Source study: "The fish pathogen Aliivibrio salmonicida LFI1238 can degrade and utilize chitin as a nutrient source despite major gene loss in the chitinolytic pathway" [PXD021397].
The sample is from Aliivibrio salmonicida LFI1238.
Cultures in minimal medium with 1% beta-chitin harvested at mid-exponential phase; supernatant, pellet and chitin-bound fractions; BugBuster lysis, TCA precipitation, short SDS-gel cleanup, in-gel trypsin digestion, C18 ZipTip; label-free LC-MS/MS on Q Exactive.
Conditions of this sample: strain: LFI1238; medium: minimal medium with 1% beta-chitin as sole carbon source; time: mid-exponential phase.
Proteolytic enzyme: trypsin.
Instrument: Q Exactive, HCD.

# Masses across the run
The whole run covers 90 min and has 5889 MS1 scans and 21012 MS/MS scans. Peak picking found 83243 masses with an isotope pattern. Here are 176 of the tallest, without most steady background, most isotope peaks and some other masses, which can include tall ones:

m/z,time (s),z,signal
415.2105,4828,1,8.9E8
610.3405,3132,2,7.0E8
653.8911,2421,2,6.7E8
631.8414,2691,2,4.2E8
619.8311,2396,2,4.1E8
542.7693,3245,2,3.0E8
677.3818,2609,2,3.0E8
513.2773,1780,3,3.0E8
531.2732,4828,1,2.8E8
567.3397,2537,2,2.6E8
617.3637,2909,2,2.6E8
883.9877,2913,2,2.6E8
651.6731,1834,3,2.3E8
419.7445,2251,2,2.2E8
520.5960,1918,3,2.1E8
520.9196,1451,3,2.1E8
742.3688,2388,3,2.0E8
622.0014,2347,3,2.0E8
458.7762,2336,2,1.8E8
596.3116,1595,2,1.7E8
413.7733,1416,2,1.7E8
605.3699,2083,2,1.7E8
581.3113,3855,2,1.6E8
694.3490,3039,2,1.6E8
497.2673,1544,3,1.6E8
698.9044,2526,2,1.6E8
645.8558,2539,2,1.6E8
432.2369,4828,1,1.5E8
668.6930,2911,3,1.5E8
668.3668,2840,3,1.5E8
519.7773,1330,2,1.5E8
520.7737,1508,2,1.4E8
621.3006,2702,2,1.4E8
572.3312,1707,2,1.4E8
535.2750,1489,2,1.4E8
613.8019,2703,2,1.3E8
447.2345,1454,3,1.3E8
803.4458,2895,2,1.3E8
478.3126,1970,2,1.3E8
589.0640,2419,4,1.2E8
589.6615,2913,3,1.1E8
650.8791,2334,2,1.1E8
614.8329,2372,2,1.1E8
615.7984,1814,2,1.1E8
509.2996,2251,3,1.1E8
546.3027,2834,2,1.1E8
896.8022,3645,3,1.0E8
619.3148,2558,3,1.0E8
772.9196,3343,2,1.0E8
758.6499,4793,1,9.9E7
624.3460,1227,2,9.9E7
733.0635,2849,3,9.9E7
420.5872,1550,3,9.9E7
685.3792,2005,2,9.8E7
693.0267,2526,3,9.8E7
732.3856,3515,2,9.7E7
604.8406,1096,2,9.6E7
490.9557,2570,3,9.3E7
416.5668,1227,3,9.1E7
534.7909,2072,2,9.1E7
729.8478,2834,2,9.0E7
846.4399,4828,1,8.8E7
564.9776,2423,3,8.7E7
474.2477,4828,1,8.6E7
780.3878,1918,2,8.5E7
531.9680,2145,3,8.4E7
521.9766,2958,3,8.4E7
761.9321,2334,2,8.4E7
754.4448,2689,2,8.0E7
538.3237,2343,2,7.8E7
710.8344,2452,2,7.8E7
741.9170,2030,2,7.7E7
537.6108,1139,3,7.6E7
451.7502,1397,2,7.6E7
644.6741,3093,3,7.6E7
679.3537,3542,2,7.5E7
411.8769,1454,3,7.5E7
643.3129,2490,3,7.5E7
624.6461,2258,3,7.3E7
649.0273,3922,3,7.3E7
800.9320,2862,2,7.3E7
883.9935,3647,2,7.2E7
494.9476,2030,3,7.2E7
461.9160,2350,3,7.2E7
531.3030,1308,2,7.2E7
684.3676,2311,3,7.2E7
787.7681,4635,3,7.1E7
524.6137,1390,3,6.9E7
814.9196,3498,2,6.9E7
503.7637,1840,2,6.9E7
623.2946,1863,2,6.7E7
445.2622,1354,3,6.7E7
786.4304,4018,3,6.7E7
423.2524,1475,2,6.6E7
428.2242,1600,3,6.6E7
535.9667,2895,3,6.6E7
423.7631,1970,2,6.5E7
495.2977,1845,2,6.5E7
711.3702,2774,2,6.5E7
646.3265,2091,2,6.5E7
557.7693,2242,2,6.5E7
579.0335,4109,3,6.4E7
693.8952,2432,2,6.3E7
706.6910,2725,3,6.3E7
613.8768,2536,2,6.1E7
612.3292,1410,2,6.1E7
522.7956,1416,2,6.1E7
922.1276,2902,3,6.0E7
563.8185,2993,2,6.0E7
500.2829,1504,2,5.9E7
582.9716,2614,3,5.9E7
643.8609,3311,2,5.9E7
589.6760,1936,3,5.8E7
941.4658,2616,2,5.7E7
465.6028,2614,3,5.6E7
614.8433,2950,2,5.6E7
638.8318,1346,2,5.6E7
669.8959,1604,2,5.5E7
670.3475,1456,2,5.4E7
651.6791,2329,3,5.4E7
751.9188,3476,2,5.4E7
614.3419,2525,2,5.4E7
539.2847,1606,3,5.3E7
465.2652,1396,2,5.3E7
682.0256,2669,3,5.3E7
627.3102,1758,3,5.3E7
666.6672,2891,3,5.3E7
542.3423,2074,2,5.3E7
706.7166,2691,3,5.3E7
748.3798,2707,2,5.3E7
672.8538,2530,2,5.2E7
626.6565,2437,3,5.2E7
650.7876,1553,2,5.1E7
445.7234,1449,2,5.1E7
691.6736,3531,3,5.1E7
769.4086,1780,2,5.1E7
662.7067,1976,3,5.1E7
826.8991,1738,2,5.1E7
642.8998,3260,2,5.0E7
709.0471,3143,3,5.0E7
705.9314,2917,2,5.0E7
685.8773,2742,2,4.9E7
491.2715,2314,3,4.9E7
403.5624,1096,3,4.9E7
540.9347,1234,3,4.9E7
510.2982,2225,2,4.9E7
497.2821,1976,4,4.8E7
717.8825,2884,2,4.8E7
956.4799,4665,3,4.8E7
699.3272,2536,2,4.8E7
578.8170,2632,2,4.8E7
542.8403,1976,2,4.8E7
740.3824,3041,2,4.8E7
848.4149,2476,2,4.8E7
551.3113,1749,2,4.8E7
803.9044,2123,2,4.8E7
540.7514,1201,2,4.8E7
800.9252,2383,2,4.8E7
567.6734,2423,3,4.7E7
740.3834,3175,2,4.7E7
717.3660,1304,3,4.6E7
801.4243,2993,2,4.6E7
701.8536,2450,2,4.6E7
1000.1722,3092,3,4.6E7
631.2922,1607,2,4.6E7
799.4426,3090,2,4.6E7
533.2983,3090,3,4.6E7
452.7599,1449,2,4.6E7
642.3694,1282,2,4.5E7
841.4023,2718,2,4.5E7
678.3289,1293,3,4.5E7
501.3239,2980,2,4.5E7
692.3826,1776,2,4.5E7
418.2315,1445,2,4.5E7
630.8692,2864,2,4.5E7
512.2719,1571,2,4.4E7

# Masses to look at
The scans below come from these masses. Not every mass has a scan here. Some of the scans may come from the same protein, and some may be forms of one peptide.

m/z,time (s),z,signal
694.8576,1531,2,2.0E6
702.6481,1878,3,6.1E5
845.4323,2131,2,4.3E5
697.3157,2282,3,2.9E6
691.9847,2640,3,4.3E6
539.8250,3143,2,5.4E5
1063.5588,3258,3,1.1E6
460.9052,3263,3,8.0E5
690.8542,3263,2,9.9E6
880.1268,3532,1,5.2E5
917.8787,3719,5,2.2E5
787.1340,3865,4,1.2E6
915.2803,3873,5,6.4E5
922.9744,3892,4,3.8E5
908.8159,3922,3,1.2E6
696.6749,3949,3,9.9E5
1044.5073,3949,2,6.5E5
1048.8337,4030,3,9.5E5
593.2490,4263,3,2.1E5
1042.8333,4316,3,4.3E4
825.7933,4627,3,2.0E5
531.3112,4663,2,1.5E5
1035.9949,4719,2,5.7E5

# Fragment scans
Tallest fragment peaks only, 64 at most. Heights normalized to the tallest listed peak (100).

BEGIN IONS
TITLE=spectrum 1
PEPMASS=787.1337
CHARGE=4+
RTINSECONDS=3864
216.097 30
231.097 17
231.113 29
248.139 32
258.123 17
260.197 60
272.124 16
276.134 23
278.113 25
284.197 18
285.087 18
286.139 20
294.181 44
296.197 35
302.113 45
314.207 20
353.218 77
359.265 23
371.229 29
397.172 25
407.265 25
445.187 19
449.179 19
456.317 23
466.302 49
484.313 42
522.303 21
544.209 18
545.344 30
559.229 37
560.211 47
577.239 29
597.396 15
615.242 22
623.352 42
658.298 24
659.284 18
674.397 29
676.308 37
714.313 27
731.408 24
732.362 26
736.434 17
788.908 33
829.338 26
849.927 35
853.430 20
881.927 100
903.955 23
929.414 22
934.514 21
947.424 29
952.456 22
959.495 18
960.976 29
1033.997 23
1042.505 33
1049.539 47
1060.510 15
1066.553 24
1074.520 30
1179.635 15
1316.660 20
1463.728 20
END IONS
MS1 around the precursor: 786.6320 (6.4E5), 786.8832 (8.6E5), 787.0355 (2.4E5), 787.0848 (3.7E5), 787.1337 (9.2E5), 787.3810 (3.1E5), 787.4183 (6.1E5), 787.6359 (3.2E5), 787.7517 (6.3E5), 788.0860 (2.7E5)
Shortlist:
1. QFWDVVDGLYNTELFNKDNNGEWVLK via the M+2 peak (prob. 99%)
Source protein: Putative outer membrane protein (VSAL_I0165, B6EPC2)
Assigned peaks: 260.197 = y_2; 359.265 = y_3; 545.344 = y_4; 731.408 = y_6; 959.495 = y_8; 1074.520 = y_9; 1316.660 = y_11; 1463.728 = y_12; 732.362 = y_12^2; 788.908 = y_13^2; 853.430 = y_14^2; 903.955 = y_15^2; 960.976 = y_16^2; 1042.505 = y_17^2; 276.134 = b_2; 577.239 = b_4; 676.308 = b_5; 947.424 = b_8; 1060.510 = b_9; 952.456 = y_16-17^2; 1033.997 = y_17-17^2; 258.123 = b_2-18; 445.187 = b_3-17; 559.229 = b_4-18; 560.211 = b_4-17; 658.298 = b_5-18; 659.284 = b_5-17; 929.414 = b_8-18; 248.139 = a_2; 216.097 = internal-NT; 231.097 = internal-TE; 272.124 = internal-VDG; 278.113 = internal-YN; 286.139 = internal-DGL; 302.113 = internal-WD; 449.179 = internal-FWD

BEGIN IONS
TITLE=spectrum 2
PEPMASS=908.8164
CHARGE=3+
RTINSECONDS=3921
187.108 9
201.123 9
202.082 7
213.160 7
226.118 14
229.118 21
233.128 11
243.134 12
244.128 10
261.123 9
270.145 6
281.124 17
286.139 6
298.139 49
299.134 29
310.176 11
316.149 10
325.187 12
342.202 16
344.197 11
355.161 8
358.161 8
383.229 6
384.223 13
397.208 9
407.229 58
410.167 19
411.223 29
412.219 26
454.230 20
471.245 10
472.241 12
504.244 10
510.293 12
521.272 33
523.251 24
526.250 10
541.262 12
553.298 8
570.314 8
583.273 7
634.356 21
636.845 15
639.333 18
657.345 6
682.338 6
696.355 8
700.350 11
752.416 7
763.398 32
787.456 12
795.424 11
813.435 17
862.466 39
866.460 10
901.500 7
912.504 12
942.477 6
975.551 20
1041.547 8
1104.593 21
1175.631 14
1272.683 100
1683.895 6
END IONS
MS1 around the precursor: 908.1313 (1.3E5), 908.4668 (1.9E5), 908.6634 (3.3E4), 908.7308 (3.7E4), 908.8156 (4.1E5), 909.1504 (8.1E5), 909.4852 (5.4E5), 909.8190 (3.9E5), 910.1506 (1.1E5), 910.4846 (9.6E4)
Shortlist:
1. GVSVEVELVEPSNLPAELVELNPYK (prob. 99%)
Source protein: Stringent starvation protein A (sspA, B6ELJ0)
Assigned peaks: 310.176 = y_2; 407.229 = y_3; 521.272 = y_4; 634.356 = y_5; 763.398 = y_6; 862.466 = y_7; 975.551 = y_8; 1104.593 = y_9; 1175.631 = y_10; 1272.683 = y_11; 636.845 = y_11^2; 1683.895 = y_15; 244.128 = b_3; 472.241 = b_5; 700.350 = b_7; 813.435 = b_8; 912.504 = b_9; 1041.547 = b_10; 504.244 = y_4-17; 226.118 = b_3-18; 325.187 = b_4-18; 454.230 = b_5-18; 553.298 = b_6-18; 682.338 = b_7-18; 795.424 = b_8-18; 187.108 = internal-VS; 201.123 = internal-VE-28; 202.082 = internal-SN; 213.160 = internal-LV; 229.118 = internal-VE; 233.128 = internal-PY-28; 243.134 = internal-EL; 261.123 = internal-PY; 281.124 = internal-PSN-18; 298.139 = internal-PAE; 299.134 = internal-PSN; 316.149 = internal-SVE; 342.202 = internal-VEL; 358.161 = internal-EVE; 411.223 = internal-LPAE; 412.219 = internal-PSNL; 471.245 = internal-EVEL; 510.293 = internal-PAELV; 639.333 = internal-PAELVE

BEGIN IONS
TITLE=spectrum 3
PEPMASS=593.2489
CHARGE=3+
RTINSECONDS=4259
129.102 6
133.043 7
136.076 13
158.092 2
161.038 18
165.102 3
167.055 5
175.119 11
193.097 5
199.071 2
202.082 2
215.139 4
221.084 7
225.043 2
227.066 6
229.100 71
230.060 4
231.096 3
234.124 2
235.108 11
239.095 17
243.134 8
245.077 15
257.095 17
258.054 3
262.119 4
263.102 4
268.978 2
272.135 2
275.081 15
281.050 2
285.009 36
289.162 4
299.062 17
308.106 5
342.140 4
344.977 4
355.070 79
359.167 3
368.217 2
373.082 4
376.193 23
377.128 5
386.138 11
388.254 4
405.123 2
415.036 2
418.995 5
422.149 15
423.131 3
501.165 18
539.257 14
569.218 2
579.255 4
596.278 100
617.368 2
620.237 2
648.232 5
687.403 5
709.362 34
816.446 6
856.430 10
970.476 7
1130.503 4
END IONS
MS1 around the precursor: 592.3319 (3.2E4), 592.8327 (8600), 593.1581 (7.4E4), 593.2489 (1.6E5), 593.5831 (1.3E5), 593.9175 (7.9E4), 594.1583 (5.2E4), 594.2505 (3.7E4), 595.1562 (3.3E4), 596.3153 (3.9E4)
Shortlist:
1. C[+39.9949]IEDFC[+57.0215]NFLGYSNR (prob. 75%)
2. another sequence or form (prob. 25%)
Source protein: Putative outer membrane protein (VSAL_I0165, B6EPC2), if the peptide is right
Assigned peaks: 175.119 = y_1; 289.162 = y_2; 376.193 = y_3; 539.257 = y_4; 596.278 = y_5; 709.362 = y_6; 856.430 = y_7; 970.476 = y_8; 1130.503 = y_9; 257.095 = b_2; 386.138 = b_3; 501.165 = b_4; 648.232 = b_5; 158.092 = y_1-17; 272.135 = y_2-17; 359.167 = y_3-17; 579.255 = y_5-17; 229.100 = a_2; 620.237 = a_5; 202.082 = internal-SN; 215.139 = internal-IE-28; 227.066 = internal-ED-18; 234.124 = internal-NF-28; 235.108 = internal-DF-28; 243.134 = internal-IE; 245.077 = internal-ED; 262.119 = internal-NF; 263.102 = internal-DF; 275.081 = internal-C[+57.0215]N; 308.106 = internal-FC[+57.0215]; 422.149 = internal-FC[+57.0215]N; 423.131 = internal-DFC[+57.0215]; 569.218 = internal-FC[+57.0215]NF; 133.043 = imm. C(cam); 136.076 = imm. Y

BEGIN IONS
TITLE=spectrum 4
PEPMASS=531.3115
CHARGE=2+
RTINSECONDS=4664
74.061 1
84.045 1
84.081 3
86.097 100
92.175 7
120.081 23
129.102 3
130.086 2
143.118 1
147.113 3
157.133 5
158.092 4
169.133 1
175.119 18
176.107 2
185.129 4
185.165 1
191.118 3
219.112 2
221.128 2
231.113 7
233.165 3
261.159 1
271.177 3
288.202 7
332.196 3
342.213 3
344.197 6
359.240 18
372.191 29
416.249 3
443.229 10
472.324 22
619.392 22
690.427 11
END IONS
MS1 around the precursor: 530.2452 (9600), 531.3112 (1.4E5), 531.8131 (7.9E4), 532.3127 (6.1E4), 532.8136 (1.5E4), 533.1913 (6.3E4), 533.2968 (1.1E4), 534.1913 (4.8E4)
Shortlist:
1. [-17.0265]-QFLAFLALR (prob. 99%)
Source protein: Probable phosphatase VSAL_II0887 (VSAL_II0887, B6ESF2)
Assigned peaks: 175.119 = y_1; 288.202 = y_2; 359.240 = y_3; 472.324 = y_4; 619.392 = y_5; 690.427 = y_6; 372.191 = b_3; 443.229 = b_4; 158.092 = y_1-17; 271.177 = y_2-17; 342.213 = y_3-17; 84.045 = a_1; 231.113 = a_2; 344.197 = a_3; 157.133 = internal-LA-28; 185.129 = internal-LA; 191.118 = internal-AF-28; 219.112 = internal-AF; 233.165 = internal-FL-28; 261.159 = internal-FL; 332.196 = internal-FLA; 86.097 = imm. L/I; 120.081 = imm. F

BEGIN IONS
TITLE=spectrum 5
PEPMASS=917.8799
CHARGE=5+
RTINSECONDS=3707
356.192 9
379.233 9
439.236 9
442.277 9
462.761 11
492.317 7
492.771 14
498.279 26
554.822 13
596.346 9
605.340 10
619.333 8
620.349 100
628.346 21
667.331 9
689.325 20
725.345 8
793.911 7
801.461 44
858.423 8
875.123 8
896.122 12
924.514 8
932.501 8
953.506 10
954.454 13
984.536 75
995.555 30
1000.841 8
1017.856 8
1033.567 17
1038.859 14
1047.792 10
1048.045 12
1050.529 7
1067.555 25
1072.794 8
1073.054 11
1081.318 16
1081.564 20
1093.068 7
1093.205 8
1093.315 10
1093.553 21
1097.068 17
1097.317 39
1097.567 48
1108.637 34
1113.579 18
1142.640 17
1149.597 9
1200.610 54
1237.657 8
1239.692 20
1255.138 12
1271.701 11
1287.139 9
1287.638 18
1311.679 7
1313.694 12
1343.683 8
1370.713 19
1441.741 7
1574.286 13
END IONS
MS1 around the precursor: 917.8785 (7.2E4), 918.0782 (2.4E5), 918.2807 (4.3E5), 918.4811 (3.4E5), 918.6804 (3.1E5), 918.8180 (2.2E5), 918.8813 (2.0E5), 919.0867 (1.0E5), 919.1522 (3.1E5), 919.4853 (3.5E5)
Shortlist:
1. TVPTLVDRELALYNSNIIM[+15.9949]EYLDERFPHPPLMPVYPVAR (prob. 90%)
Source protein: Stringent starvation protein A (sspA, B6ELJ0)
Assigned peaks: 442.277 = y_4; 605.340 = y_5; 801.461 = y_7; 932.501 = y_8; 1142.640 = y_10; 1239.692 = y_11; 620.349 = y_11^2; 953.506 = y_16^2; 1287.139 = y_21^2; 858.423 = y_21^3; 1343.683 = y_22^2; 896.122 = y_22^3; 1000.841 = y_25^3; 1038.859 = y_26^3; 1093.205 = y_27^3; 1255.138 = y_21-64^2; 1311.679 = y_22-64^2; 439.236 = internal-PPLM; 1287.638 = y_21^2 iso1
Looks chimeric with: LNQFDAPPAILGFGISEPAQVEEAIK (3+, m/z 918.82): 356.192 = b_3; 689.325 = b_6; 984.536 = y_9; 1067.555 = b_10; 1113.579 = y_10; 1200.610 = y_11; 1237.657 = b_12; 1313.694 = y_12; 1370.713 = y_13; 1441.741 = b_14

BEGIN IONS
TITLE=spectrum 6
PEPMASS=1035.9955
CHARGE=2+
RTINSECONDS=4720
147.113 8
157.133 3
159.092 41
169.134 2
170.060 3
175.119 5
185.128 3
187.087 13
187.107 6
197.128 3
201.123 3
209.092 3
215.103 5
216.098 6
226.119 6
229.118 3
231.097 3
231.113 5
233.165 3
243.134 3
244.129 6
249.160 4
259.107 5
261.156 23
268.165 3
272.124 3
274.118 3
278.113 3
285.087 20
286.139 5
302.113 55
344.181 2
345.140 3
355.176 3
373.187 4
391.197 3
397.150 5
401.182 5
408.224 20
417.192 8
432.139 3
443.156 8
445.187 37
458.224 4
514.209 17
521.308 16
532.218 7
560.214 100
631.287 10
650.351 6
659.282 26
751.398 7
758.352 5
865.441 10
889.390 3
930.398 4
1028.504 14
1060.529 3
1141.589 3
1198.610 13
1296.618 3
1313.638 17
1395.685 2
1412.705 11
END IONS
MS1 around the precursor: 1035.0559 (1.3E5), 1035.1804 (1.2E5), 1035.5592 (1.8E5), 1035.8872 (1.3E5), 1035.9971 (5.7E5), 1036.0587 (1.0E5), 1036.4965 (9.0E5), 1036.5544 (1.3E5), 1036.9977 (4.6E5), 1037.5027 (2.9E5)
Shortlist:
1. [-17.0265]-QFWDVVDGLYNTELFNK (prob. 99%)
Source protein: Putative outer membrane protein (VSAL_I0165, B6EPC2)
Assigned peaks: 147.113 = y_1; 261.156 = y_2; 408.224 = y_3; 521.308 = y_4; 650.351 = y_5; 751.398 = y_6; 865.441 = y_7; 1028.504 = y_8; 1141.589 = y_9; 1198.610 = y_10; 1313.638 = y_11; 1412.705 = y_12; 259.107 = b_2; 445.187 = b_3; 560.214 = b_4; 659.282 = b_5; 758.352 = b_6; 930.398 = b_8; 244.129 = y_2-17; 391.197 = y_3-17; 1296.618 = y_11-17; 1395.685 = y_12-17; 231.113 = a_2; 417.192 = a_3; 532.218 = a_4; 631.287 = a_5; 187.107 = internal-DV-28; 215.103 = internal-DV; 216.098 = internal-NT; 231.097 = internal-TE; 243.134 = internal-EL; 272.124 = internal-VDG; 274.118 = internal-WD-28; 278.113 = internal-YN; 286.139 = internal-DGL; 302.113 = internal-WD; 344.181 = internal-TEL; 345.140 = internal-NTE; 401.182 = internal-WDV; 458.224 = internal-NTEL; 159.092 = imm. W

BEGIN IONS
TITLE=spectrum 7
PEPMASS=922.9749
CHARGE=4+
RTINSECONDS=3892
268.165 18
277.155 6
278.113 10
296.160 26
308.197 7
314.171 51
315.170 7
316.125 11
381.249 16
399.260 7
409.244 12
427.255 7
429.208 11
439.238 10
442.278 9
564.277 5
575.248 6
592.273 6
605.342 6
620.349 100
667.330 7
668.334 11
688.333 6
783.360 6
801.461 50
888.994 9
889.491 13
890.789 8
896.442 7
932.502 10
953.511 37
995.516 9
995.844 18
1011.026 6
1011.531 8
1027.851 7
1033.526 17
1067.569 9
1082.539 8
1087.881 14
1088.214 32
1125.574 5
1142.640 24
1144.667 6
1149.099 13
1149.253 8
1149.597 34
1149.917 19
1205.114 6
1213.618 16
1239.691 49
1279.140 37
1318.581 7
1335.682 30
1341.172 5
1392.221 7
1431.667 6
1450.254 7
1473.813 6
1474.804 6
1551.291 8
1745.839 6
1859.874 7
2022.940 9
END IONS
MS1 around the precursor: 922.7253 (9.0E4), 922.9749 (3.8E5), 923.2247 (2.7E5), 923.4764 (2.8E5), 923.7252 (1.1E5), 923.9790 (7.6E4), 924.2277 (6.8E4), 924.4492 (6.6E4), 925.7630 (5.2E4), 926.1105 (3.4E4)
Shortlist:
1. ELALYNSNIIMEYLDERFPHPPLMPVYPVAR via the M+1 peak (prob. 95%)
Source protein: Stringent starvation protein A (sspA, B6ELJ0)
Assigned peaks: 442.278 = y_4; 605.342 = y_5; 801.461 = y_7; 932.502 = y_8; 1142.640 = y_10; 1239.691 = y_11; 620.349 = y_11^2; 1473.813 = y_13; 888.994 = y_15^2; 953.511 = y_16^2; 1011.026 = y_17^2; 1067.569 = y_18^2; 1149.099 = y_19^2; 1213.618 = y_20^2; 1279.140 = y_21^2; 1335.682 = y_22^2; 890.789 = y_22^3; 1392.221 = y_23^2; 995.516 = y_25^3; 1033.526 = y_26^3; 1087.881 = y_27^3; 1125.574 = y_28^3; 1149.253 = y_29^3; 314.171 = b_3; 427.255 = b_4; 1205.114 = y_20-17^2; 296.160 = b_3-18; 409.244 = b_4-18; 399.260 = a_4; 268.165 = internal-PVA; 277.155 = internal-LY; 278.113 = internal-YN; 308.197 = internal-PPL; 316.125 = internal-NSN; 429.208 = internal-NSNI; 439.238 = internal-PPLM; 889.491 = y_15^2 iso1; 995.844 = y_25^3 iso1; 1011.531 = y_17^2 iso1; 1088.214 = y_27^3 iso1; 1149.597 = y_29^3 iso1; 1474.804 = y_13 iso1

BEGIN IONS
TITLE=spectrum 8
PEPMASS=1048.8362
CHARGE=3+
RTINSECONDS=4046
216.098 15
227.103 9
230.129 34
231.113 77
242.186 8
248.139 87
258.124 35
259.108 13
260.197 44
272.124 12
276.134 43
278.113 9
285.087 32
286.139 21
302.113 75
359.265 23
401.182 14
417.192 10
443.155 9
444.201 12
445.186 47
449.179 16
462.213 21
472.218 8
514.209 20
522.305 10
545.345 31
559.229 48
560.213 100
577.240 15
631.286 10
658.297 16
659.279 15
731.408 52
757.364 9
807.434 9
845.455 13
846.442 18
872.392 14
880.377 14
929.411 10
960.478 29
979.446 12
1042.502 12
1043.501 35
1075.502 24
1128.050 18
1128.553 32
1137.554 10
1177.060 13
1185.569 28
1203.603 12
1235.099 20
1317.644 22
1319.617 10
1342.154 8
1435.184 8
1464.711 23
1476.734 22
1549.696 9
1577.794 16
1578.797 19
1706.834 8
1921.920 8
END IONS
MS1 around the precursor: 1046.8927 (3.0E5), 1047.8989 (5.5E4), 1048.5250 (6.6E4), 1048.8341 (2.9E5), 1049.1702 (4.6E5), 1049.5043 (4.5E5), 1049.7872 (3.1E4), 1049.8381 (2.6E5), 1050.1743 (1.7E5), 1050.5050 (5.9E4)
Shortlist:
1. QFWDVVDGLYNTELFNKDNN[+0.9840]GEWVLK (prob. 80%)
2. QFWDVVDGLYNTELFNKDN[+0.9840]NGEWVLK (prob. 15%)
Source protein: Putative outer membrane protein (VSAL_I0165, B6EPC2)
Assigned peaks under the best match: 260.197 = y_2; 359.265 = y_3; 545.345 = y_4; 731.408 = y_6; 846.442 = y_7; 960.478 = y_8; 1075.502 = y_9; 1203.603 = y_10; 1317.644 = y_11; 1464.711 = y_12; 1577.794 = y_13; 1706.834 = y_14; 1921.920 = y_16; 1128.050 = y_19^2; 1185.569 = y_20^2; 1235.099 = y_21^2; 1342.154 = y_23^2; 1435.184 = y_24^2; 276.134 = b_2; 462.213 = b_3; 577.240 = b_4; 242.186 = y_2-18; 1177.060 = y_20-17^2; 258.124 = b_2-18; 259.108 = b_2-17; 444.201 = b_3-18; 445.186 = b_3-17; 559.229 = b_4-18; 560.213 = b_4-17; 658.297 = b_5-18; 659.279 = b_5-17; 757.364 = b_6-18; 872.392 = b_7-18; 929.411 = b_8-18; 1042.502 = b_9-18; 1549.696 = b_13-18; 248.139 = a_2; 216.098 = internal-NT; 272.124 = internal-VDG; 278.113 = internal-YN; 286.139 = internal-DGL; 302.113 = internal-WD; 401.182 = internal-WDV; 449.179 = internal-FWD; 472.218 = internal-NKDN; 1128.553 = y_19^2 iso1; 1578.797 = y_13 iso1

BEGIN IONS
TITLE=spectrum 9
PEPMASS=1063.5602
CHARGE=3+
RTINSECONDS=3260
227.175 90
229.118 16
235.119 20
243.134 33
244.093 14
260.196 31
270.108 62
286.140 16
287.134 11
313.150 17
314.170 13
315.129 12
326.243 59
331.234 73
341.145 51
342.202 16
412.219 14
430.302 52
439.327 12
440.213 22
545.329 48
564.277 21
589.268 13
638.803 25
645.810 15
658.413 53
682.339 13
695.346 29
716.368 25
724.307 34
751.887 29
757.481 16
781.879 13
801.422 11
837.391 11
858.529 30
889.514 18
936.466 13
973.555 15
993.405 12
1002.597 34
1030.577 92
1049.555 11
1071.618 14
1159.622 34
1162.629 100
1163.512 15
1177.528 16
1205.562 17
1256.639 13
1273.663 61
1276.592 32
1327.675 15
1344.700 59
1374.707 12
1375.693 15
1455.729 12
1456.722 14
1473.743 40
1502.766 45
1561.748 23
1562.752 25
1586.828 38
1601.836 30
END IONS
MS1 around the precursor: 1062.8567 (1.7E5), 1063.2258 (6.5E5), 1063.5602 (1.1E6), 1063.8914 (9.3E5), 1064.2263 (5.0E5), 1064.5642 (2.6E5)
Shortlist:
1. IIVLPHSELC[+57.0215]PDGAVLEANEGDTVLDVALK via the M+1 peak (prob. 99%)
Source protein: 2Fe-2S ferredoxin (fdx, B6EGY0)
Assigned peaks: 260.196 = y_2; 331.234 = y_3; 430.302 = y_4; 545.329 = y_5; 658.413 = y_6; 757.481 = y_7; 858.529 = y_8; 973.555 = y_9; 1030.577 = y_10; 1159.622 = y_11; 1273.663 = y_12; 1344.700 = y_13; 1473.743 = y_14; 1586.828 = y_15; 227.175 = b_2; 326.243 = b_3; 439.327 = b_4; 889.514 = b_8; 1002.597 = b_9; 1162.629 = b_10; 1374.707 = b_12; 716.368 = b_13^2; 1502.766 = b_14; 751.887 = b_14^2; 1601.836 = b_15; 801.422 = b_15^2; 1256.639 = y_12-17; 1327.675 = y_13-17; 1455.729 = y_14-18; 1456.722 = y_14-17; 229.118 = internal-LD; 235.119 = internal-PH; 243.134 = internal-EL; 244.093 = internal-NE; 270.108 = internal-PDG; 286.140 = internal-DVA; 314.170 = internal-LEA; 315.129 = internal-EAN; 341.145 = internal-PDGA; 342.202 = internal-VLE; 440.213 = internal-PDGAV; 564.277 = internal-PHSEL; 724.307 = internal-PHSELC[+57.0215]

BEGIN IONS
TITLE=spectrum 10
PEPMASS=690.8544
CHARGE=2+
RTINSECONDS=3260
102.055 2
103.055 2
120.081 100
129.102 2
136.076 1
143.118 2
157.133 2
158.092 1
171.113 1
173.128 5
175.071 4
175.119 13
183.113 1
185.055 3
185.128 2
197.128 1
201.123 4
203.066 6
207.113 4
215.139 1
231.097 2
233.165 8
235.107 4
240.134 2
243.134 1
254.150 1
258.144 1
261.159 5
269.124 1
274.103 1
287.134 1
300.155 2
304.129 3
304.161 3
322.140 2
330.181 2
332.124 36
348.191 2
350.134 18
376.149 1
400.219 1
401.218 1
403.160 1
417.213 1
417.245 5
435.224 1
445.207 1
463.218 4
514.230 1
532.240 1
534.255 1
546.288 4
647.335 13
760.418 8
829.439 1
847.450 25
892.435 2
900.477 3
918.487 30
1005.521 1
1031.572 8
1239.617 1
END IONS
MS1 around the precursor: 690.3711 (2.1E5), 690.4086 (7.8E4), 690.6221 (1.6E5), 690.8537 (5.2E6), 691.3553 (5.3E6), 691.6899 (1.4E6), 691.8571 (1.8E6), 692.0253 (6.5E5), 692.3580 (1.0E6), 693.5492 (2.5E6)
Shortlist:
1. DSFLASLTEIER (prob. 99%)
Source protein: Stringent starvation protein A (sspA, B6ELJ0)
Assigned peaks: 175.119 = y_1; 304.161 = y_2; 417.245 = y_3; 546.288 = y_4; 647.335 = y_5; 760.418 = y_6; 847.450 = y_7; 918.487 = y_8; 1031.572 = y_9; 203.066 = b_2; 350.134 = b_3; 463.218 = b_4; 534.255 = b_5; 158.092 = y_1-17; 287.134 = y_2-17; 400.219 = y_3-17; 829.439 = y_7-18; 900.477 = y_8-18; 185.055 = b_2-18; 332.124 = b_3-18; 445.207 = b_4-18; 175.071 = a_2; 322.140 = a_3; 435.224 = a_4; 157.133 = internal-LA-28; 173.128 = internal-SL-28; 183.113 = internal-SL-18; 185.128 = internal-LA; 197.128 = internal-LT-18; 201.123 = internal-SL; 207.113 = internal-SF-28; 215.139 = internal-LT; 231.097 = internal-TE; 233.165 = internal-FL-28; 235.107 = internal-SF; 243.134 = internal-EI; 261.159 = internal-FL; 330.181 = internal-SFL-18; 348.191 = internal-SFL; 102.055 = imm. E; 120.081 = imm. F

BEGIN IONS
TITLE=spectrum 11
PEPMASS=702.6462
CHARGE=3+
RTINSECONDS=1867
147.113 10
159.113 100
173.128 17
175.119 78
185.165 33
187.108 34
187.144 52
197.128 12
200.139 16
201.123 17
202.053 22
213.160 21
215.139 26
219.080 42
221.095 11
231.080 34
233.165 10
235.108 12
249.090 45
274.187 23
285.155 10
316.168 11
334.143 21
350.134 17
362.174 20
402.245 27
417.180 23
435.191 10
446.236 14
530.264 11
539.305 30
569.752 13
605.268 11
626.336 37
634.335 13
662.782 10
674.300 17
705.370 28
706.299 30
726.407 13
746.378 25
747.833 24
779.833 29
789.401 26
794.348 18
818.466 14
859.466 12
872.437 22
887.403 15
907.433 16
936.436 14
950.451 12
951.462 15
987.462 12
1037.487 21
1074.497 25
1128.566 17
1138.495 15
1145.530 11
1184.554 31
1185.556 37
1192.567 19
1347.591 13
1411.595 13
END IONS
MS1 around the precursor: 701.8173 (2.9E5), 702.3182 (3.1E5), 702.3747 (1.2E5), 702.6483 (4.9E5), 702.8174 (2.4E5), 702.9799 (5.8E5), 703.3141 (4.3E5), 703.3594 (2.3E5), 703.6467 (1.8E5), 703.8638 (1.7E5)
Shortlist:
1. SVM[+15.9949]TLFSDASDM[+15.9949]YSHQVR (prob. 99%)
Source protein: Stringent starvation protein A (sspA, B6ELJ0)
Assigned peaks: 175.119 = y_1; 274.187 = y_2; 402.245 = y_3; 539.305 = y_4; 626.336 = y_5; 789.401 = y_6; 936.436 = y_7; 1138.495 = y_9; 569.752 = y_9^2; 605.268 = y_10^2; 662.782 = y_11^2; 1411.595 = y_12; 706.299 = y_12^2; 779.833 = y_13^2; 187.108 = b_2; 334.143 = b_3; 435.191 = b_4; 872.437 = y_7-64; 987.462 = y_8-64; 1074.497 = y_9-64; 1145.530 = y_10-64; 1347.591 = y_12-64; 674.300 = y_12-64^2; 747.833 = y_13-64^2; 417.180 = b_4-18; 530.264 = b_5-18; 159.113 = a_2; 350.134 = internal-FSD; 362.174 = internal-M[+15.9949]TL
Looks chimeric with: VIADM[+15.9949]LSNVGVDR (2+, m/z 702.86): 213.160 = b_2; 446.236 = y_4; 746.378 = b_7; 859.466 = y_8; 1192.567 = y_11

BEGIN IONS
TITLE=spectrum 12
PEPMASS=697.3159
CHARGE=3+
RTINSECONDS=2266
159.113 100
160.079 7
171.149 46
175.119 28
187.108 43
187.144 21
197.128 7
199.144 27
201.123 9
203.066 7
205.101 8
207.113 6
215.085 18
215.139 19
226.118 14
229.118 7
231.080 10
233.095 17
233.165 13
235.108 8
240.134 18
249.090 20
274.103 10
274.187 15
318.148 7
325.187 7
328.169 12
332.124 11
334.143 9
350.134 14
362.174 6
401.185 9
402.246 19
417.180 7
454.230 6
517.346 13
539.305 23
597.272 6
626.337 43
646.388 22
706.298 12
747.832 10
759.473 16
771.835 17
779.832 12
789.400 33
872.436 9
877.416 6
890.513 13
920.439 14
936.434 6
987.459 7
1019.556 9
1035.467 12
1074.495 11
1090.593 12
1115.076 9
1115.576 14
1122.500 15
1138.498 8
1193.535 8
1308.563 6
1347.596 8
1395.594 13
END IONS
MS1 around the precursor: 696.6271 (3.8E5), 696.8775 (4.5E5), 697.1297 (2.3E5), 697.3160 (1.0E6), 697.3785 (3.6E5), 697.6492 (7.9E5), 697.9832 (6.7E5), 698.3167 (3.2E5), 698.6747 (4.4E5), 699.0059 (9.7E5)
Relative to scan 11, the neutral mass is about 15.99 Da lighter. Recurring here: that scan's b_2, b_3, y_1, y_2, y_3, y_4, y_5 and y_6. Shifted by that mass, divided by the ion's charge: that scan's y_7 to 920.439, y_9 to 1122.500, y_10^2 to 597.272, y_12 to 1395.594, y_13^2 to 771.835.
Shortlist:
1. SVM[+15.9949]TLFSDASDMYSHQVR (prob. 99%)
Source protein: Stringent starvation protein A (sspA, B6ELJ0)
Assigned peaks: 175.119 = y_1; 274.187 = y_2; 402.246 = y_3; 539.305 = y_4; 626.337 = y_5; 789.400 = y_6; 920.439 = y_7; 1035.467 = y_8; 1122.500 = y_9; 1193.535 = y_10; 597.272 = y_10^2; 1308.563 = y_11; 1395.594 = y_12; 771.835 = y_13^2; 187.108 = b_2; 334.143 = b_3; 417.180 = b_4-18; 159.113 = a_2; 187.144 = internal-TL-28; 197.128 = internal-TL-18; 203.066 = internal-SD; 207.113 = internal-FS-28; 215.139 = internal-TL; 231.080 = internal-M[+15.9949]T-18; 235.108 = internal-FS; 249.090 = internal-M[+15.9949]T; 274.103 = internal-SDA; 332.124 = internal-FSD-18; 350.134 = internal-FSD; 362.174 = internal-M[+15.9949]TL
Looks chimeric with: VVVEKPQVEVKDEDVAEMLETLRK (4+, m/z 696.63): 199.144 = b_2; 517.346 = y_4; 646.388 = y_5; 759.473 = y_6; 890.513 = y_7; 1019.556 = y_8; 1090.593 = y_9

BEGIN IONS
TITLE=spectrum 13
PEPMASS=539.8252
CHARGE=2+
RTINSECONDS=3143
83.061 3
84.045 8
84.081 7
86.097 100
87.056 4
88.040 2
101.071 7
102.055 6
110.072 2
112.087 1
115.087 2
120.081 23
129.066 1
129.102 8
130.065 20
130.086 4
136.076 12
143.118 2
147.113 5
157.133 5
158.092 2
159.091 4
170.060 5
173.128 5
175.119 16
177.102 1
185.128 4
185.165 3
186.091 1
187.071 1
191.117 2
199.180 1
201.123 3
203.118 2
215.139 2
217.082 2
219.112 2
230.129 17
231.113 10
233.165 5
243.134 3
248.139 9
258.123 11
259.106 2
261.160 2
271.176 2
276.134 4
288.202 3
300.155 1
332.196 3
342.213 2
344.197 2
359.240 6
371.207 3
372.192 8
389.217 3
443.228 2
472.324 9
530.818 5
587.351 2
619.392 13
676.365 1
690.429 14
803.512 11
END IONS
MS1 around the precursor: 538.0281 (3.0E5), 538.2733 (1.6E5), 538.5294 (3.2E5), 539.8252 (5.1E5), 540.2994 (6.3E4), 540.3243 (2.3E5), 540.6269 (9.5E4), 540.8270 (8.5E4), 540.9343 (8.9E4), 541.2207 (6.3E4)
Against scan 4, the neutral mass is about 17.03 Da heavier. The peaks in common include scan 4's y_1, y_2, y_3, y_4, y_5 and y_6. Shifted by that mass: that scan's b_3 to 389.217.
Shortlist:
1. QFLAFLALR (prob. 99%)
Source protein: Probable phosphatase VSAL_II0887 (VSAL_II0887, B6ESF2)
Assigned peaks: 175.119 = y_1; 288.202 = y_2; 359.240 = y_3; 472.324 = y_4; 619.392 = y_5; 690.429 = y_6; 803.512 = y_7; 276.134 = b_2; 389.217 = b_3; 158.092 = y_1-17; 271.176 = y_2-17; 342.213 = y_3-17; 258.123 = b_2-18; 259.106 = b_2-17; 371.207 = b_3-18; 372.192 = b_3-17; 443.228 = b_4-17; 101.071 = a_1; 248.139 = a_2; 530.818 = parent-18^2; 157.133 = internal-LA-28; 185.128 = internal-LA; 191.117 = internal-AF-28; 219.112 = internal-AF; 233.165 = internal-FL-28; 261.160 = internal-FL; 332.196 = internal-FLA; 84.045 = imm. Q-17; 86.097 = imm. L/I; 112.087 = imm. R-17; 120.081 = imm. F

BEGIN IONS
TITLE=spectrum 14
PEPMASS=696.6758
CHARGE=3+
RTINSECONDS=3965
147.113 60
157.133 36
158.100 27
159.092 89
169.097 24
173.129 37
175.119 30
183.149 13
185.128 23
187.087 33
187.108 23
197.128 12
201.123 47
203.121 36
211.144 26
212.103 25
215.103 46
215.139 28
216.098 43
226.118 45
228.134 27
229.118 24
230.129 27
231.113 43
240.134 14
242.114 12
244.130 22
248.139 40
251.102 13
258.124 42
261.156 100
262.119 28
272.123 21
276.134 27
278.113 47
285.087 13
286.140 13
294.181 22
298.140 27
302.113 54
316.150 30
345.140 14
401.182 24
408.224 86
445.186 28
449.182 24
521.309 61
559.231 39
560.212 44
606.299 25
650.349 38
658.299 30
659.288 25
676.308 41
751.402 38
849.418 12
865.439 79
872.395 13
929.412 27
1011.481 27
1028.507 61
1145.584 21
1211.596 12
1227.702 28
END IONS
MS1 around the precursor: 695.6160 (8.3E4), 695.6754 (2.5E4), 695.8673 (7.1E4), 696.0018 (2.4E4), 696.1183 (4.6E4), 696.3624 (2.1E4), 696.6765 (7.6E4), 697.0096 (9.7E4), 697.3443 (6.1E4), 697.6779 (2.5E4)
Compared with scan 6, this peptide measures about 17.03 Da heavier. Shared peaks include scan 6's y_1, y_2, y_3, y_4, y_5, y_6, y_7 and y_8. Moved by the same mass: scan 6's b_2 to 276.134, b_5 to 676.308.
Shortlist:
1. QFWDVVDGLYNTELFNK (prob. 99%)
Source protein: Putative outer membrane protein (VSAL_I0165, B6EPC2)
Assigned peaks: 147.113 = y_1; 261.156 = y_2; 408.224 = y_3; 521.309 = y_4; 650.349 = y_5; 751.402 = y_6; 865.439 = y_7; 1028.507 = y_8; 276.134 = b_2; 676.308 = b_5; 244.130 = y_2-17; 1011.481 = y_8-17; 258.124 = b_2-18; 445.186 = b_3-17; 559.231 = b_4-18; 560.212 = b_4-17; 658.299 = b_5-18; 659.288 = b_5-17; 872.395 = b_7-18; 929.412 = b_8-18; 248.139 = a_2; 187.108 = internal-DV-28; 215.103 = internal-DV; 216.098 = internal-NT; 262.119 = internal-FN; 272.123 = internal-VDG; 278.113 = internal-YN; 286.140 = internal-DGL; 302.113 = internal-WD; 345.140 = internal-NTE; 401.182 = internal-WDV; 449.182 = internal-FWD; 159.092 = imm. W

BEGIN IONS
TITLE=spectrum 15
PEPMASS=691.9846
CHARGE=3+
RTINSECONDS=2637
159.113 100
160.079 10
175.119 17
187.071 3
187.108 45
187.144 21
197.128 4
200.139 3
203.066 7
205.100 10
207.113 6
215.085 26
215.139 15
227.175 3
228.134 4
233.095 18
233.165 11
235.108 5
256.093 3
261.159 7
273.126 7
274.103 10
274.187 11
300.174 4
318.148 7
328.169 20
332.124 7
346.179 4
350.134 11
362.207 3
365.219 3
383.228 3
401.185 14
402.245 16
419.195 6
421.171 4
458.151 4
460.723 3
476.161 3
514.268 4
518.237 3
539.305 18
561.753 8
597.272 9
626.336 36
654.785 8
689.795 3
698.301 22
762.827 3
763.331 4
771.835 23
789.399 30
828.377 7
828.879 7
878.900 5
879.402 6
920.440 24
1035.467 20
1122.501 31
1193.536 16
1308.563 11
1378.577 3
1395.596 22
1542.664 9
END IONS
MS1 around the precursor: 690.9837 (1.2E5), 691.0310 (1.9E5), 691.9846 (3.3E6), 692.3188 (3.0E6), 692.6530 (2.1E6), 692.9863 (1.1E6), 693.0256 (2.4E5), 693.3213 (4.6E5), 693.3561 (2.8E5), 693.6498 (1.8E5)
Relative to scan 12, the neutral mass is about 15.99 Da lighter. Recurring here: that scan's y_7, y_8, y_9, y_10, y_10^2, y_11, y_12 and y_13^2. Moved by the same mass: that scan's b_3 to 318.148.
Shortlist:
1. SVMTLFSDASDMYSHQVR (prob. 99%)
Source protein: Stringent starvation protein A (sspA, B6ELJ0)
Assigned peaks: 175.119 = y_1; 274.187 = y_2; 402.245 = y_3; 539.305 = y_4; 626.336 = y_5; 789.399 = y_6; 920.440 = y_7; 460.723 = y_7^2; 1035.467 = y_8; 518.237 = y_8^2; 1122.501 = y_9; 561.753 = y_9^2; 1193.536 = y_10; 597.272 = y_10^2; 1308.563 = y_11; 654.785 = y_11^2; 1395.596 = y_12; 698.301 = y_12^2; 1542.664 = y_13; 771.835 = y_13^2; 828.377 = y_14^2; 878.900 = y_15^2; 187.108 = b_2; 318.148 = b_3; 419.195 = b_4; 1378.577 = y_12-17; 689.795 = y_12-17^2; 762.827 = y_13-18^2; 401.185 = b_4-18; 514.268 = b_5-18; 159.113 = a_2; 187.071 = internal-DA; 187.144 = internal-TL-28; 197.128 = internal-TL-18; 200.139 = internal-QV-28; 203.066 = internal-SD; 205.100 = internal-MT-28; 207.113 = internal-FS-28; 215.085 = internal-MT-18; 215.139 = internal-TL; 228.134 = internal-QV; 233.095 = internal-MT; 233.165 = internal-LF-28; 235.108 = internal-FS; 256.093 = internal-SDA-18; 261.159 = internal-LF; 274.103 = internal-SDA; 328.169 = internal-MTL-18; 332.124 = internal-FSD-18; 346.179 = internal-MTL; 350.134 = internal-FSD; 362.207 = internal-TLF; 421.171 = internal-FSDA; 763.331 = y_13-18^2 iso1; 828.879 = y_14^2 iso1; 879.402 = y_15^2 iso1

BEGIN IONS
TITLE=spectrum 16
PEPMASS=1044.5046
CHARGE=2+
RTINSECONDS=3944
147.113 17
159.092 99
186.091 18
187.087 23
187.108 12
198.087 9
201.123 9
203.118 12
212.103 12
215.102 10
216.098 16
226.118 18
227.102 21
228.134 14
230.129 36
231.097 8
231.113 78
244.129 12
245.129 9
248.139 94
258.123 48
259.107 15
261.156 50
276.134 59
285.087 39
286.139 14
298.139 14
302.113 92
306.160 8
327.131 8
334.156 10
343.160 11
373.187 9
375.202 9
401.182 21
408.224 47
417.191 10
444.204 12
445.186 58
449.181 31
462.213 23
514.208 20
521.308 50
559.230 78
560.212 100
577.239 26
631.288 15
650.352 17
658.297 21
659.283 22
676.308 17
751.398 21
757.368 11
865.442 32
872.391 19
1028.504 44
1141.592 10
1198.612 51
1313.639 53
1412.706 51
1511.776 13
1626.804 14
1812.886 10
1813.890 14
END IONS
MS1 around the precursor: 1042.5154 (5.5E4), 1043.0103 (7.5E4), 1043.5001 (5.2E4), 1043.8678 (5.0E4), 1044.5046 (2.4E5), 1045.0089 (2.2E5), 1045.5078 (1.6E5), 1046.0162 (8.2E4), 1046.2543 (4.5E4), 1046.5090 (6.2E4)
Same neutral mass as scan 14, in a different charge state and at about the same time. Shared peaks include scan 14's y_1, y_2, y_3, y_4, y_5, y_6, y_7 and y_8.
Shortlist:
1. QFWDVVDGLYNTELFNK (prob. 99%)
Source protein: Putative outer membrane protein (VSAL_I0165, B6EPC2)
Assigned peaks: 147.113 = y_1; 261.156 = y_2; 408.224 = y_3; 521.308 = y_4; 650.352 = y_5; 751.398 = y_6; 865.442 = y_7; 1028.504 = y_8; 1141.592 = y_9; 1198.612 = y_10; 1313.639 = y_11; 1412.706 = y_12; 1511.776 = y_13; 1626.804 = y_14; 1812.886 = y_15; 276.134 = b_2; 462.213 = b_3; 577.239 = b_4; 676.308 = b_5; 244.129 = y_2-17; 258.123 = b_2-18; 259.107 = b_2-17; 444.204 = b_3-18; 445.186 = b_3-17; 559.230 = b_4-18; 560.212 = b_4-17; 658.297 = b_5-18; 659.283 = b_5-17; 757.368 = b_6-18; 872.391 = b_7-18; 248.139 = a_2; 187.108 = internal-DV-28; 198.087 = internal-NT-18; 215.102 = internal-DV; 216.098 = internal-NT; 231.097 = internal-TE; 286.139 = internal-DGL; 302.113 = internal-WD; 306.160 = internal-FW-28; 334.156 = internal-FW; 375.202 = internal-LFN; 401.182 = internal-WDV; 449.181 = internal-FWD; 159.092 = imm. W; 1813.890 = y_15 iso1

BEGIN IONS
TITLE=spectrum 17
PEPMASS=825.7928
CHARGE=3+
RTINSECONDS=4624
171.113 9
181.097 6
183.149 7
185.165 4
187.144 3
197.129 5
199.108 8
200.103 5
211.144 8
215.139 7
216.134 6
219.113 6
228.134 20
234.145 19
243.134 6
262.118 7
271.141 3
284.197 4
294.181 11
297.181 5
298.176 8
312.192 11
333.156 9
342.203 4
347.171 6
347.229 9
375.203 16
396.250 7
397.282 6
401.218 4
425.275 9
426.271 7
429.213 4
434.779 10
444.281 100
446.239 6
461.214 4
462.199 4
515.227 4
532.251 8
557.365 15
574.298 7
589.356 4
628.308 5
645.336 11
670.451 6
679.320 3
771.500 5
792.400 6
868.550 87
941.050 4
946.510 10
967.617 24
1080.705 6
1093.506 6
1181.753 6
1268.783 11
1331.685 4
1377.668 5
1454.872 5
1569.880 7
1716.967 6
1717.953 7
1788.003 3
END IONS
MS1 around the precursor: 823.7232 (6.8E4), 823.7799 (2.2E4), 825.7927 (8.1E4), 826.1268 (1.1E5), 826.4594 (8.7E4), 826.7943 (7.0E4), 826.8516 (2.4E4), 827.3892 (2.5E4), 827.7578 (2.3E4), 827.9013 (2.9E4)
Shortlist: unknown

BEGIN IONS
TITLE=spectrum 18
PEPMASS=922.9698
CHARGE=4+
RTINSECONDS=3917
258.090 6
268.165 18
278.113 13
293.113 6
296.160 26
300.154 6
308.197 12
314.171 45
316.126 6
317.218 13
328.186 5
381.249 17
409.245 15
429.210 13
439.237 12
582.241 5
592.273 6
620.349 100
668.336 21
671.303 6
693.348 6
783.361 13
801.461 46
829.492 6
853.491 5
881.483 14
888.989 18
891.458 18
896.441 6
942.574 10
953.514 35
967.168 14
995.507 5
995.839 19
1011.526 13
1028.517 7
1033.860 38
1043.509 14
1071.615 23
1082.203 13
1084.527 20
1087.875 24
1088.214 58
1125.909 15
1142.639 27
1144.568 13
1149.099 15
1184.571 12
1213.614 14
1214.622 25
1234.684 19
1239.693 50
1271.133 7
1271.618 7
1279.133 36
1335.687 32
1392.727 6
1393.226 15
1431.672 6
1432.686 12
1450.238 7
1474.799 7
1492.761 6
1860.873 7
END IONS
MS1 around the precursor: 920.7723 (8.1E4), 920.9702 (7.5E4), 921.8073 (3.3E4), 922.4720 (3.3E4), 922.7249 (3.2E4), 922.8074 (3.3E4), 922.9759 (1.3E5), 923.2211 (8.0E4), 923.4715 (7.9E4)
Relative to scan 5, this peptide measures about 896.51 Da lighter. The peaks in common include scan 5's y_7, y_10, y_11, y_11^2 and y_16^2.
Shortlist:
1. ELALYN[+0.9840]SNIIMEYLDERFPHPPLMPVYPVAR (prob. 60%)
2. ELALYNSNIIMEYLDERFPHPPLMPVYPVAR via the M+1 peak (prob. 15%)
3. ELALYNSN[+0.9840]IIMEYLDERFPHPPLMPVYPVAR (prob. 15%)
Source protein: Stringent starvation protein A (sspA, B6ELJ0)
Assigned peaks under the best match: 801.461 = y_7; 1142.639 = y_10; 1239.693 = y_11; 620.349 = y_11^2; 888.989 = y_15^2; 953.514 = y_16^2; 1149.099 = y_19^2; 1213.614 = y_20^2; 1279.133 = y_21^2; 1335.687 = y_22^2; 1492.761 = y_25^2; 995.507 = y_25^3; 1033.860 = y_26^3; 1088.214 = y_27^3; 1125.909 = y_28^3; 314.171 = b_3; 995.839 = b_25^3; 296.160 = b_3-18; 409.245 = b_4-18; 268.165 = internal-PVA; 293.113 = internal-EY; 308.197 = internal-PPL; 439.237 = internal-PPLM

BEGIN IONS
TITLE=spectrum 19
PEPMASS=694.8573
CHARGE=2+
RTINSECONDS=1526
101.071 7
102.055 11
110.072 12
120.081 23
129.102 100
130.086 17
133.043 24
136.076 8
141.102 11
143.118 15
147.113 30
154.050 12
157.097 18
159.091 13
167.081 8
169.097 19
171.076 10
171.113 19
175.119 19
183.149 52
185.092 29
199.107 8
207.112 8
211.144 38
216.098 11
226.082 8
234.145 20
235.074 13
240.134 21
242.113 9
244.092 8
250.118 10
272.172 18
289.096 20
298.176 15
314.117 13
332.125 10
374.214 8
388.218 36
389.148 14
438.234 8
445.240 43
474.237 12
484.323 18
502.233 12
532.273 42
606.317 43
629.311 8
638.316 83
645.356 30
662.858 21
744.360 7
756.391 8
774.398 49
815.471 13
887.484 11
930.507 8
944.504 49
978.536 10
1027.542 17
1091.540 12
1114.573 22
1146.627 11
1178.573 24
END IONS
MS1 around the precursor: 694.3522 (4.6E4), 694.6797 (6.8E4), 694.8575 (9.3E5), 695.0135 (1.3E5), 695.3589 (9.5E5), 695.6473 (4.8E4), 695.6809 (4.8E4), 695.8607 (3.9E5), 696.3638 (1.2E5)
Shortlist:
1. LPSM[+15.9949]GIELSGPGSK (prob. 99%)
Source protein: Stringent starvation protein A (sspA, B6ELJ0)
Assigned peaks: 147.113 = y_1; 234.145 = y_2; 388.218 = y_4; 445.240 = y_5; 532.273 = y_6; 645.356 = y_7; 774.398 = y_8; 887.484 = y_9; 944.504 = y_10; 1091.540 = y_11; 1178.573 = y_12; 638.316 = y_13^2; 211.144 = b_2; 298.176 = b_3; 502.233 = b_5; 744.360 = b_7; 129.102 = y_1-18; 130.086 = y_1-17; 756.391 = y_8-18; 1027.542 = y_11-64; 1114.573 = y_12-64; 606.317 = y_13-64^2; 629.311 = y_13-18^2; 438.234 = b_5-64; 183.149 = a_2; 474.237 = a_5; 662.858 = parent-64^2; 143.118 = internal-GI-28; 157.097 = internal-PS-28; 167.081 = internal-PS-18; 171.113 = internal-GI; 185.092 = internal-PS; 235.074 = internal-SM[+15.9949]; 242.113 = internal-SGP; 314.117 = internal-PSM[+15.9949]-18; 332.125 = internal-PSM[+15.9949]; 389.148 = internal-PSM[+15.9949]G; 102.055 = imm. E

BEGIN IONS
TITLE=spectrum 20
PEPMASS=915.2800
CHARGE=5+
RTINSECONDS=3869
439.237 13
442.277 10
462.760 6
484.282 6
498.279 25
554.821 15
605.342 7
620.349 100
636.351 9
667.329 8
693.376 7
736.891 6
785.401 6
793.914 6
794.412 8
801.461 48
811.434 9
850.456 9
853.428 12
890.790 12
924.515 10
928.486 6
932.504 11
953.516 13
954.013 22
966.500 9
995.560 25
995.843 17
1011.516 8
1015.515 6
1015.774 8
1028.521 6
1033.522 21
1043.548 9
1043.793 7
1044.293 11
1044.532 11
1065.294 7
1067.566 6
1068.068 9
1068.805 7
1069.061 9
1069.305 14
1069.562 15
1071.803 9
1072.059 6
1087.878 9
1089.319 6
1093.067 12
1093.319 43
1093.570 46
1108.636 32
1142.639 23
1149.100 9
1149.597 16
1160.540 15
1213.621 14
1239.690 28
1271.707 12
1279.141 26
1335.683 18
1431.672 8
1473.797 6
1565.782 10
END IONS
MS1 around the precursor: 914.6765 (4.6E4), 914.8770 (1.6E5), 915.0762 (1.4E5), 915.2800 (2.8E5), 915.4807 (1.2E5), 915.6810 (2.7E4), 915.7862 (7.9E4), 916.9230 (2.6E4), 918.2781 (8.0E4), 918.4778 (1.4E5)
Shortlist:
1. TVPTLVDRELALYNSNIIMEYLDERFPHPPLMPVYPVAR via the M+3 peak (prob. 60%)
2. TVPTLVDRELALYN[+0.9840]SNIIMEYLDERFPHPPLMPVYPVAR via the M+2 peak (prob. 15%)
3. TVPTLVDRELALYNSN[+0.9840]IIMEYLDERFPHPPLMPVYPVAR via the M+2 peak (prob. 10%)
Source protein: Stringent starvation protein A (sspA, B6ELJ0)
Assigned peaks under the best match: 442.277 = y_4; 605.342 = y_5; 801.461 = y_7; 932.504 = y_8; 1142.639 = y_10; 1239.690 = y_11; 620.349 = y_11^2; 1473.797 = y_13; 953.516 = y_16^2; 1067.566 = y_18^2; 1149.100 = y_19^2; 1213.621 = y_20^2; 1279.141 = y_21^2; 1335.683 = y_22^2; 890.790 = y_22^3; 928.486 = y_23^3; 966.500 = y_24^3; 1033.522 = y_26^3; 1087.878 = y_27^3; 439.237 = internal-PPLM; 954.013 = y_16^2 iso1; 1068.068 = y_18^2 iso1; 1149.597 = y_19^2 iso1

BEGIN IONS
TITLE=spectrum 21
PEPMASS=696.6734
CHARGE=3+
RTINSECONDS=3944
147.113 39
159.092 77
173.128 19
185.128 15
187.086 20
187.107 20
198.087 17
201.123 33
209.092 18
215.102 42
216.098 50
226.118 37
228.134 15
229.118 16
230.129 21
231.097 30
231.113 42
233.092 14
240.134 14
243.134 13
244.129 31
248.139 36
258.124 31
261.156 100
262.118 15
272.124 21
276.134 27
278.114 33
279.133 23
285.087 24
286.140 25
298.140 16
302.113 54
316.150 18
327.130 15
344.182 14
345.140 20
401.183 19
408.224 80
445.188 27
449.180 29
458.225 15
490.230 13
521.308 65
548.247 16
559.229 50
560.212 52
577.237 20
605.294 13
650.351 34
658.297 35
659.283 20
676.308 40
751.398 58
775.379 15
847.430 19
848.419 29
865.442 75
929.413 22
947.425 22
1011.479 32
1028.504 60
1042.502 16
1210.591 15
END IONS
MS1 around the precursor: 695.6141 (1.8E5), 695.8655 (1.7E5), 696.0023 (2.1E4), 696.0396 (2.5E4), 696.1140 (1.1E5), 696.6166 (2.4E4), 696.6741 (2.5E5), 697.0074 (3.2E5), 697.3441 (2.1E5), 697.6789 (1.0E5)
Same neutral mass as scan 16, in a different charge state and at about the same time. The peaks in common include that scan's y_1, y_2, y_3, y_4, y_5, y_6, y_7 and y_8.
Shortlist:
1. QFWDVVDGLYNTELFNK (prob. 99%)
Source protein: Putative outer membrane protein (VSAL_I0165, B6EPC2)
Assigned peaks: 147.113 = y_1; 261.156 = y_2; 408.224 = y_3; 521.308 = y_4; 650.351 = y_5; 751.398 = y_6; 865.442 = y_7; 1028.504 = y_8; 276.134 = b_2; 577.237 = b_4; 676.308 = b_5; 775.379 = b_6; 947.425 = b_8; 244.129 = y_2-17; 847.430 = y_7-18; 848.419 = y_7-17; 1011.479 = y_8-17; 258.124 = b_2-18; 445.188 = b_3-17; 559.229 = b_4-18; 560.212 = b_4-17; 658.297 = b_5-18; 659.283 = b_5-17; 929.413 = b_8-18; 1042.502 = b_9-18; 248.139 = a_2; 187.107 = internal-DV-28; 198.087 = internal-NT-18; 215.102 = internal-DV; 216.098 = internal-NT; 231.097 = internal-TE; 243.134 = internal-EL; 262.118 = internal-FN; 272.124 = internal-VDG; 278.114 = internal-YN; 286.140 = internal-DGL; 302.113 = internal-WD; 327.130 = internal-NTE-18; 344.182 = internal-TEL; 345.140 = internal-NTE; 401.183 = internal-WDV; 449.180 = internal-FWD; 458.225 = internal-NTEL; 548.247 = internal-FWDV; 159.092 = imm. W

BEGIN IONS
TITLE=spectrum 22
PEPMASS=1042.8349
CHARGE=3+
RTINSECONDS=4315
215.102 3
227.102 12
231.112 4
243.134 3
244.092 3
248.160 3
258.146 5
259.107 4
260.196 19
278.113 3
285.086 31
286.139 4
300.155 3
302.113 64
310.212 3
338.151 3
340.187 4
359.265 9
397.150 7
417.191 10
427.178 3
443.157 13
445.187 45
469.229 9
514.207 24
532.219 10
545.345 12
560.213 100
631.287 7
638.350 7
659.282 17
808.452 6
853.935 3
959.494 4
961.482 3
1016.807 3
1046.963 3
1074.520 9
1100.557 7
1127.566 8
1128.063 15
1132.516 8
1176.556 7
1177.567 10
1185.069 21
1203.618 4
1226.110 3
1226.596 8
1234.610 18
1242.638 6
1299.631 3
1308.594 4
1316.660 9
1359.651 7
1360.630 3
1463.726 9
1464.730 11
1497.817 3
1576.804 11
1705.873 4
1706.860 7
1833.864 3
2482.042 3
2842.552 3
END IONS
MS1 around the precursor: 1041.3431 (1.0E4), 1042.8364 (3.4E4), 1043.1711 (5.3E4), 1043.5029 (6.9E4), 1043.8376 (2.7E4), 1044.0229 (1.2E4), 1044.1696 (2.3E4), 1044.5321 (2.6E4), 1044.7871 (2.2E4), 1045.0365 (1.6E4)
Relative to scan 6, the neutral mass is about 1055.51 Da heavier. The peaks in common include scan 6's b_2, b_3, b_4 and b_5. Moved by the same mass: that scan's y_2 to 1316.660 (y_11 here), y_3 to 1463.726 (y_12 here), y_4 to 1576.804 (y_13 here).
Shortlist:
1. [-17.0265]-QFWDVVDGLYNTELFNKDNNGEWVLK (prob. 99%)
Source protein: Putative outer membrane protein (VSAL_I0165, B6EPC2)
Assigned peaks: 260.196 = y_2; 359.265 = y_3; 545.345 = y_4; 959.494 = y_8; 1074.520 = y_9; 1316.660 = y_11; 1463.726 = y_12; 1576.804 = y_13; 1127.566 = y_19^2; 1185.069 = y_20^2; 1234.610 = y_21^2; 259.107 = b_2; 445.187 = b_3; 560.213 = b_4; 659.282 = b_5; 1299.631 = y_11-17; 1176.556 = y_20-17^2; 427.178 = b_3-18; 1132.516 = b_19-18^2; 231.112 = a_2; 417.191 = a_3; 532.219 = a_4; 631.287 = a_5; 215.102 = internal-DV; 243.134 = internal-EL; 278.113 = internal-YN; 286.139 = internal-DGL; 302.113 = internal-WD; 1128.063 = y_19^2 iso1; 1464.730 = y_12 iso1

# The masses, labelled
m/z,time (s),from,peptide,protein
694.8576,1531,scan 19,LPSM[+15.9949]GIELSGPGSK,sspA
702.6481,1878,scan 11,SVM[+15.9949]TLFSDASDM[+15.9949]YSHQVR,sspA
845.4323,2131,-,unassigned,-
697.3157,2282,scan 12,SVM[+15.9949]TLFSDASDMYSHQVR,sspA
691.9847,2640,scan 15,SVMTLFSDASDMYSHQVR,sspA
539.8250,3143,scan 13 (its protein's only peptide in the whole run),QFLAFLALR,VSAL_II0887 (rests on one peptide)
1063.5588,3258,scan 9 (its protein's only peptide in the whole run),IIVLPHSELC[+57.0215]PDGAVLEANEGDTVLDVALK via the M+1 peak,fdx (rests on one peptide)
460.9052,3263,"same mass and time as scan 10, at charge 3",DSFLASLTEIER,sspA
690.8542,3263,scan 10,DSFLASLTEIER,sspA
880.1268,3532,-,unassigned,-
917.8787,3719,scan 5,TVPTLVDRELALYNSNIIM[+15.9949]EYLDERFPHPPLMPVYPVAR,sspA
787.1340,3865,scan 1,QFWDVVDGLYNTELFNKDNNGEWVLK via the M+2 peak,Putative outer membrane protein (B6EPC2)
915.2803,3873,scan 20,TVPTLVDRELALYNSNIIMEYLDERFPHPPLMPVYPVAR via the M+3 peak (uncertain),sspA
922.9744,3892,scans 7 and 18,ELALYNSNIIMEYLDERFPHPPLMPVYPVAR via the M+1 peak,sspA
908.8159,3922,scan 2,GVSVEVELVEPSNLPAELVELNPYK,sspA
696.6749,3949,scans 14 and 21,QFWDVVDGLYNTELFNK,Putative outer membrane protein (B6EPC2)
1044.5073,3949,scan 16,QFWDVVDGLYNTELFNK,Putative outer membrane protein (B6EPC2)
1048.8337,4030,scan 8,QFWDVVDGLYNTELFNKDNN[+0.9840]GEWVLK (site uncertain),Putative outer membrane protein (B6EPC2)
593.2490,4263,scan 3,C[+39.9949]IEDFC[+57.0215]NFLGYSNR (uncertain),"Putative outer membrane protein (B6EPC2), if the peptide is right"
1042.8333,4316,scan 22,[-17.0265]-QFWDVVDGLYNTELFNKDNNGEWVLK,Putative outer membrane protein (B6EPC2)
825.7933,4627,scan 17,unassigned,-
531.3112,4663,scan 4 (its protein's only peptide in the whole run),[-17.0265]-QFLAFLALR,VSAL_II0887 (rests on one peptide)
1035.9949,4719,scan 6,[-17.0265]-QFWDVVDGLYNTELFNK,Putative outer membrane protein (B6EPC2)

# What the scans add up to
- Scans 1, 6, 8, 14, 16, 21 and 22: 2 peptides of Putative outer membrane protein (VSAL_I0165, B6EPC2). These scans cover residues 340-365 of its 367 residues. Scan 3 may belong here too.
- Scans 2, 5, 7, 10, 11, 12, 15, 18, 19 and 20: 6 peptides of Stringent starvation protein A (sspA, B6ELJ0). These scans cover residues 9-26, 33-96, 178-191 and 204-215 of its 221 residues.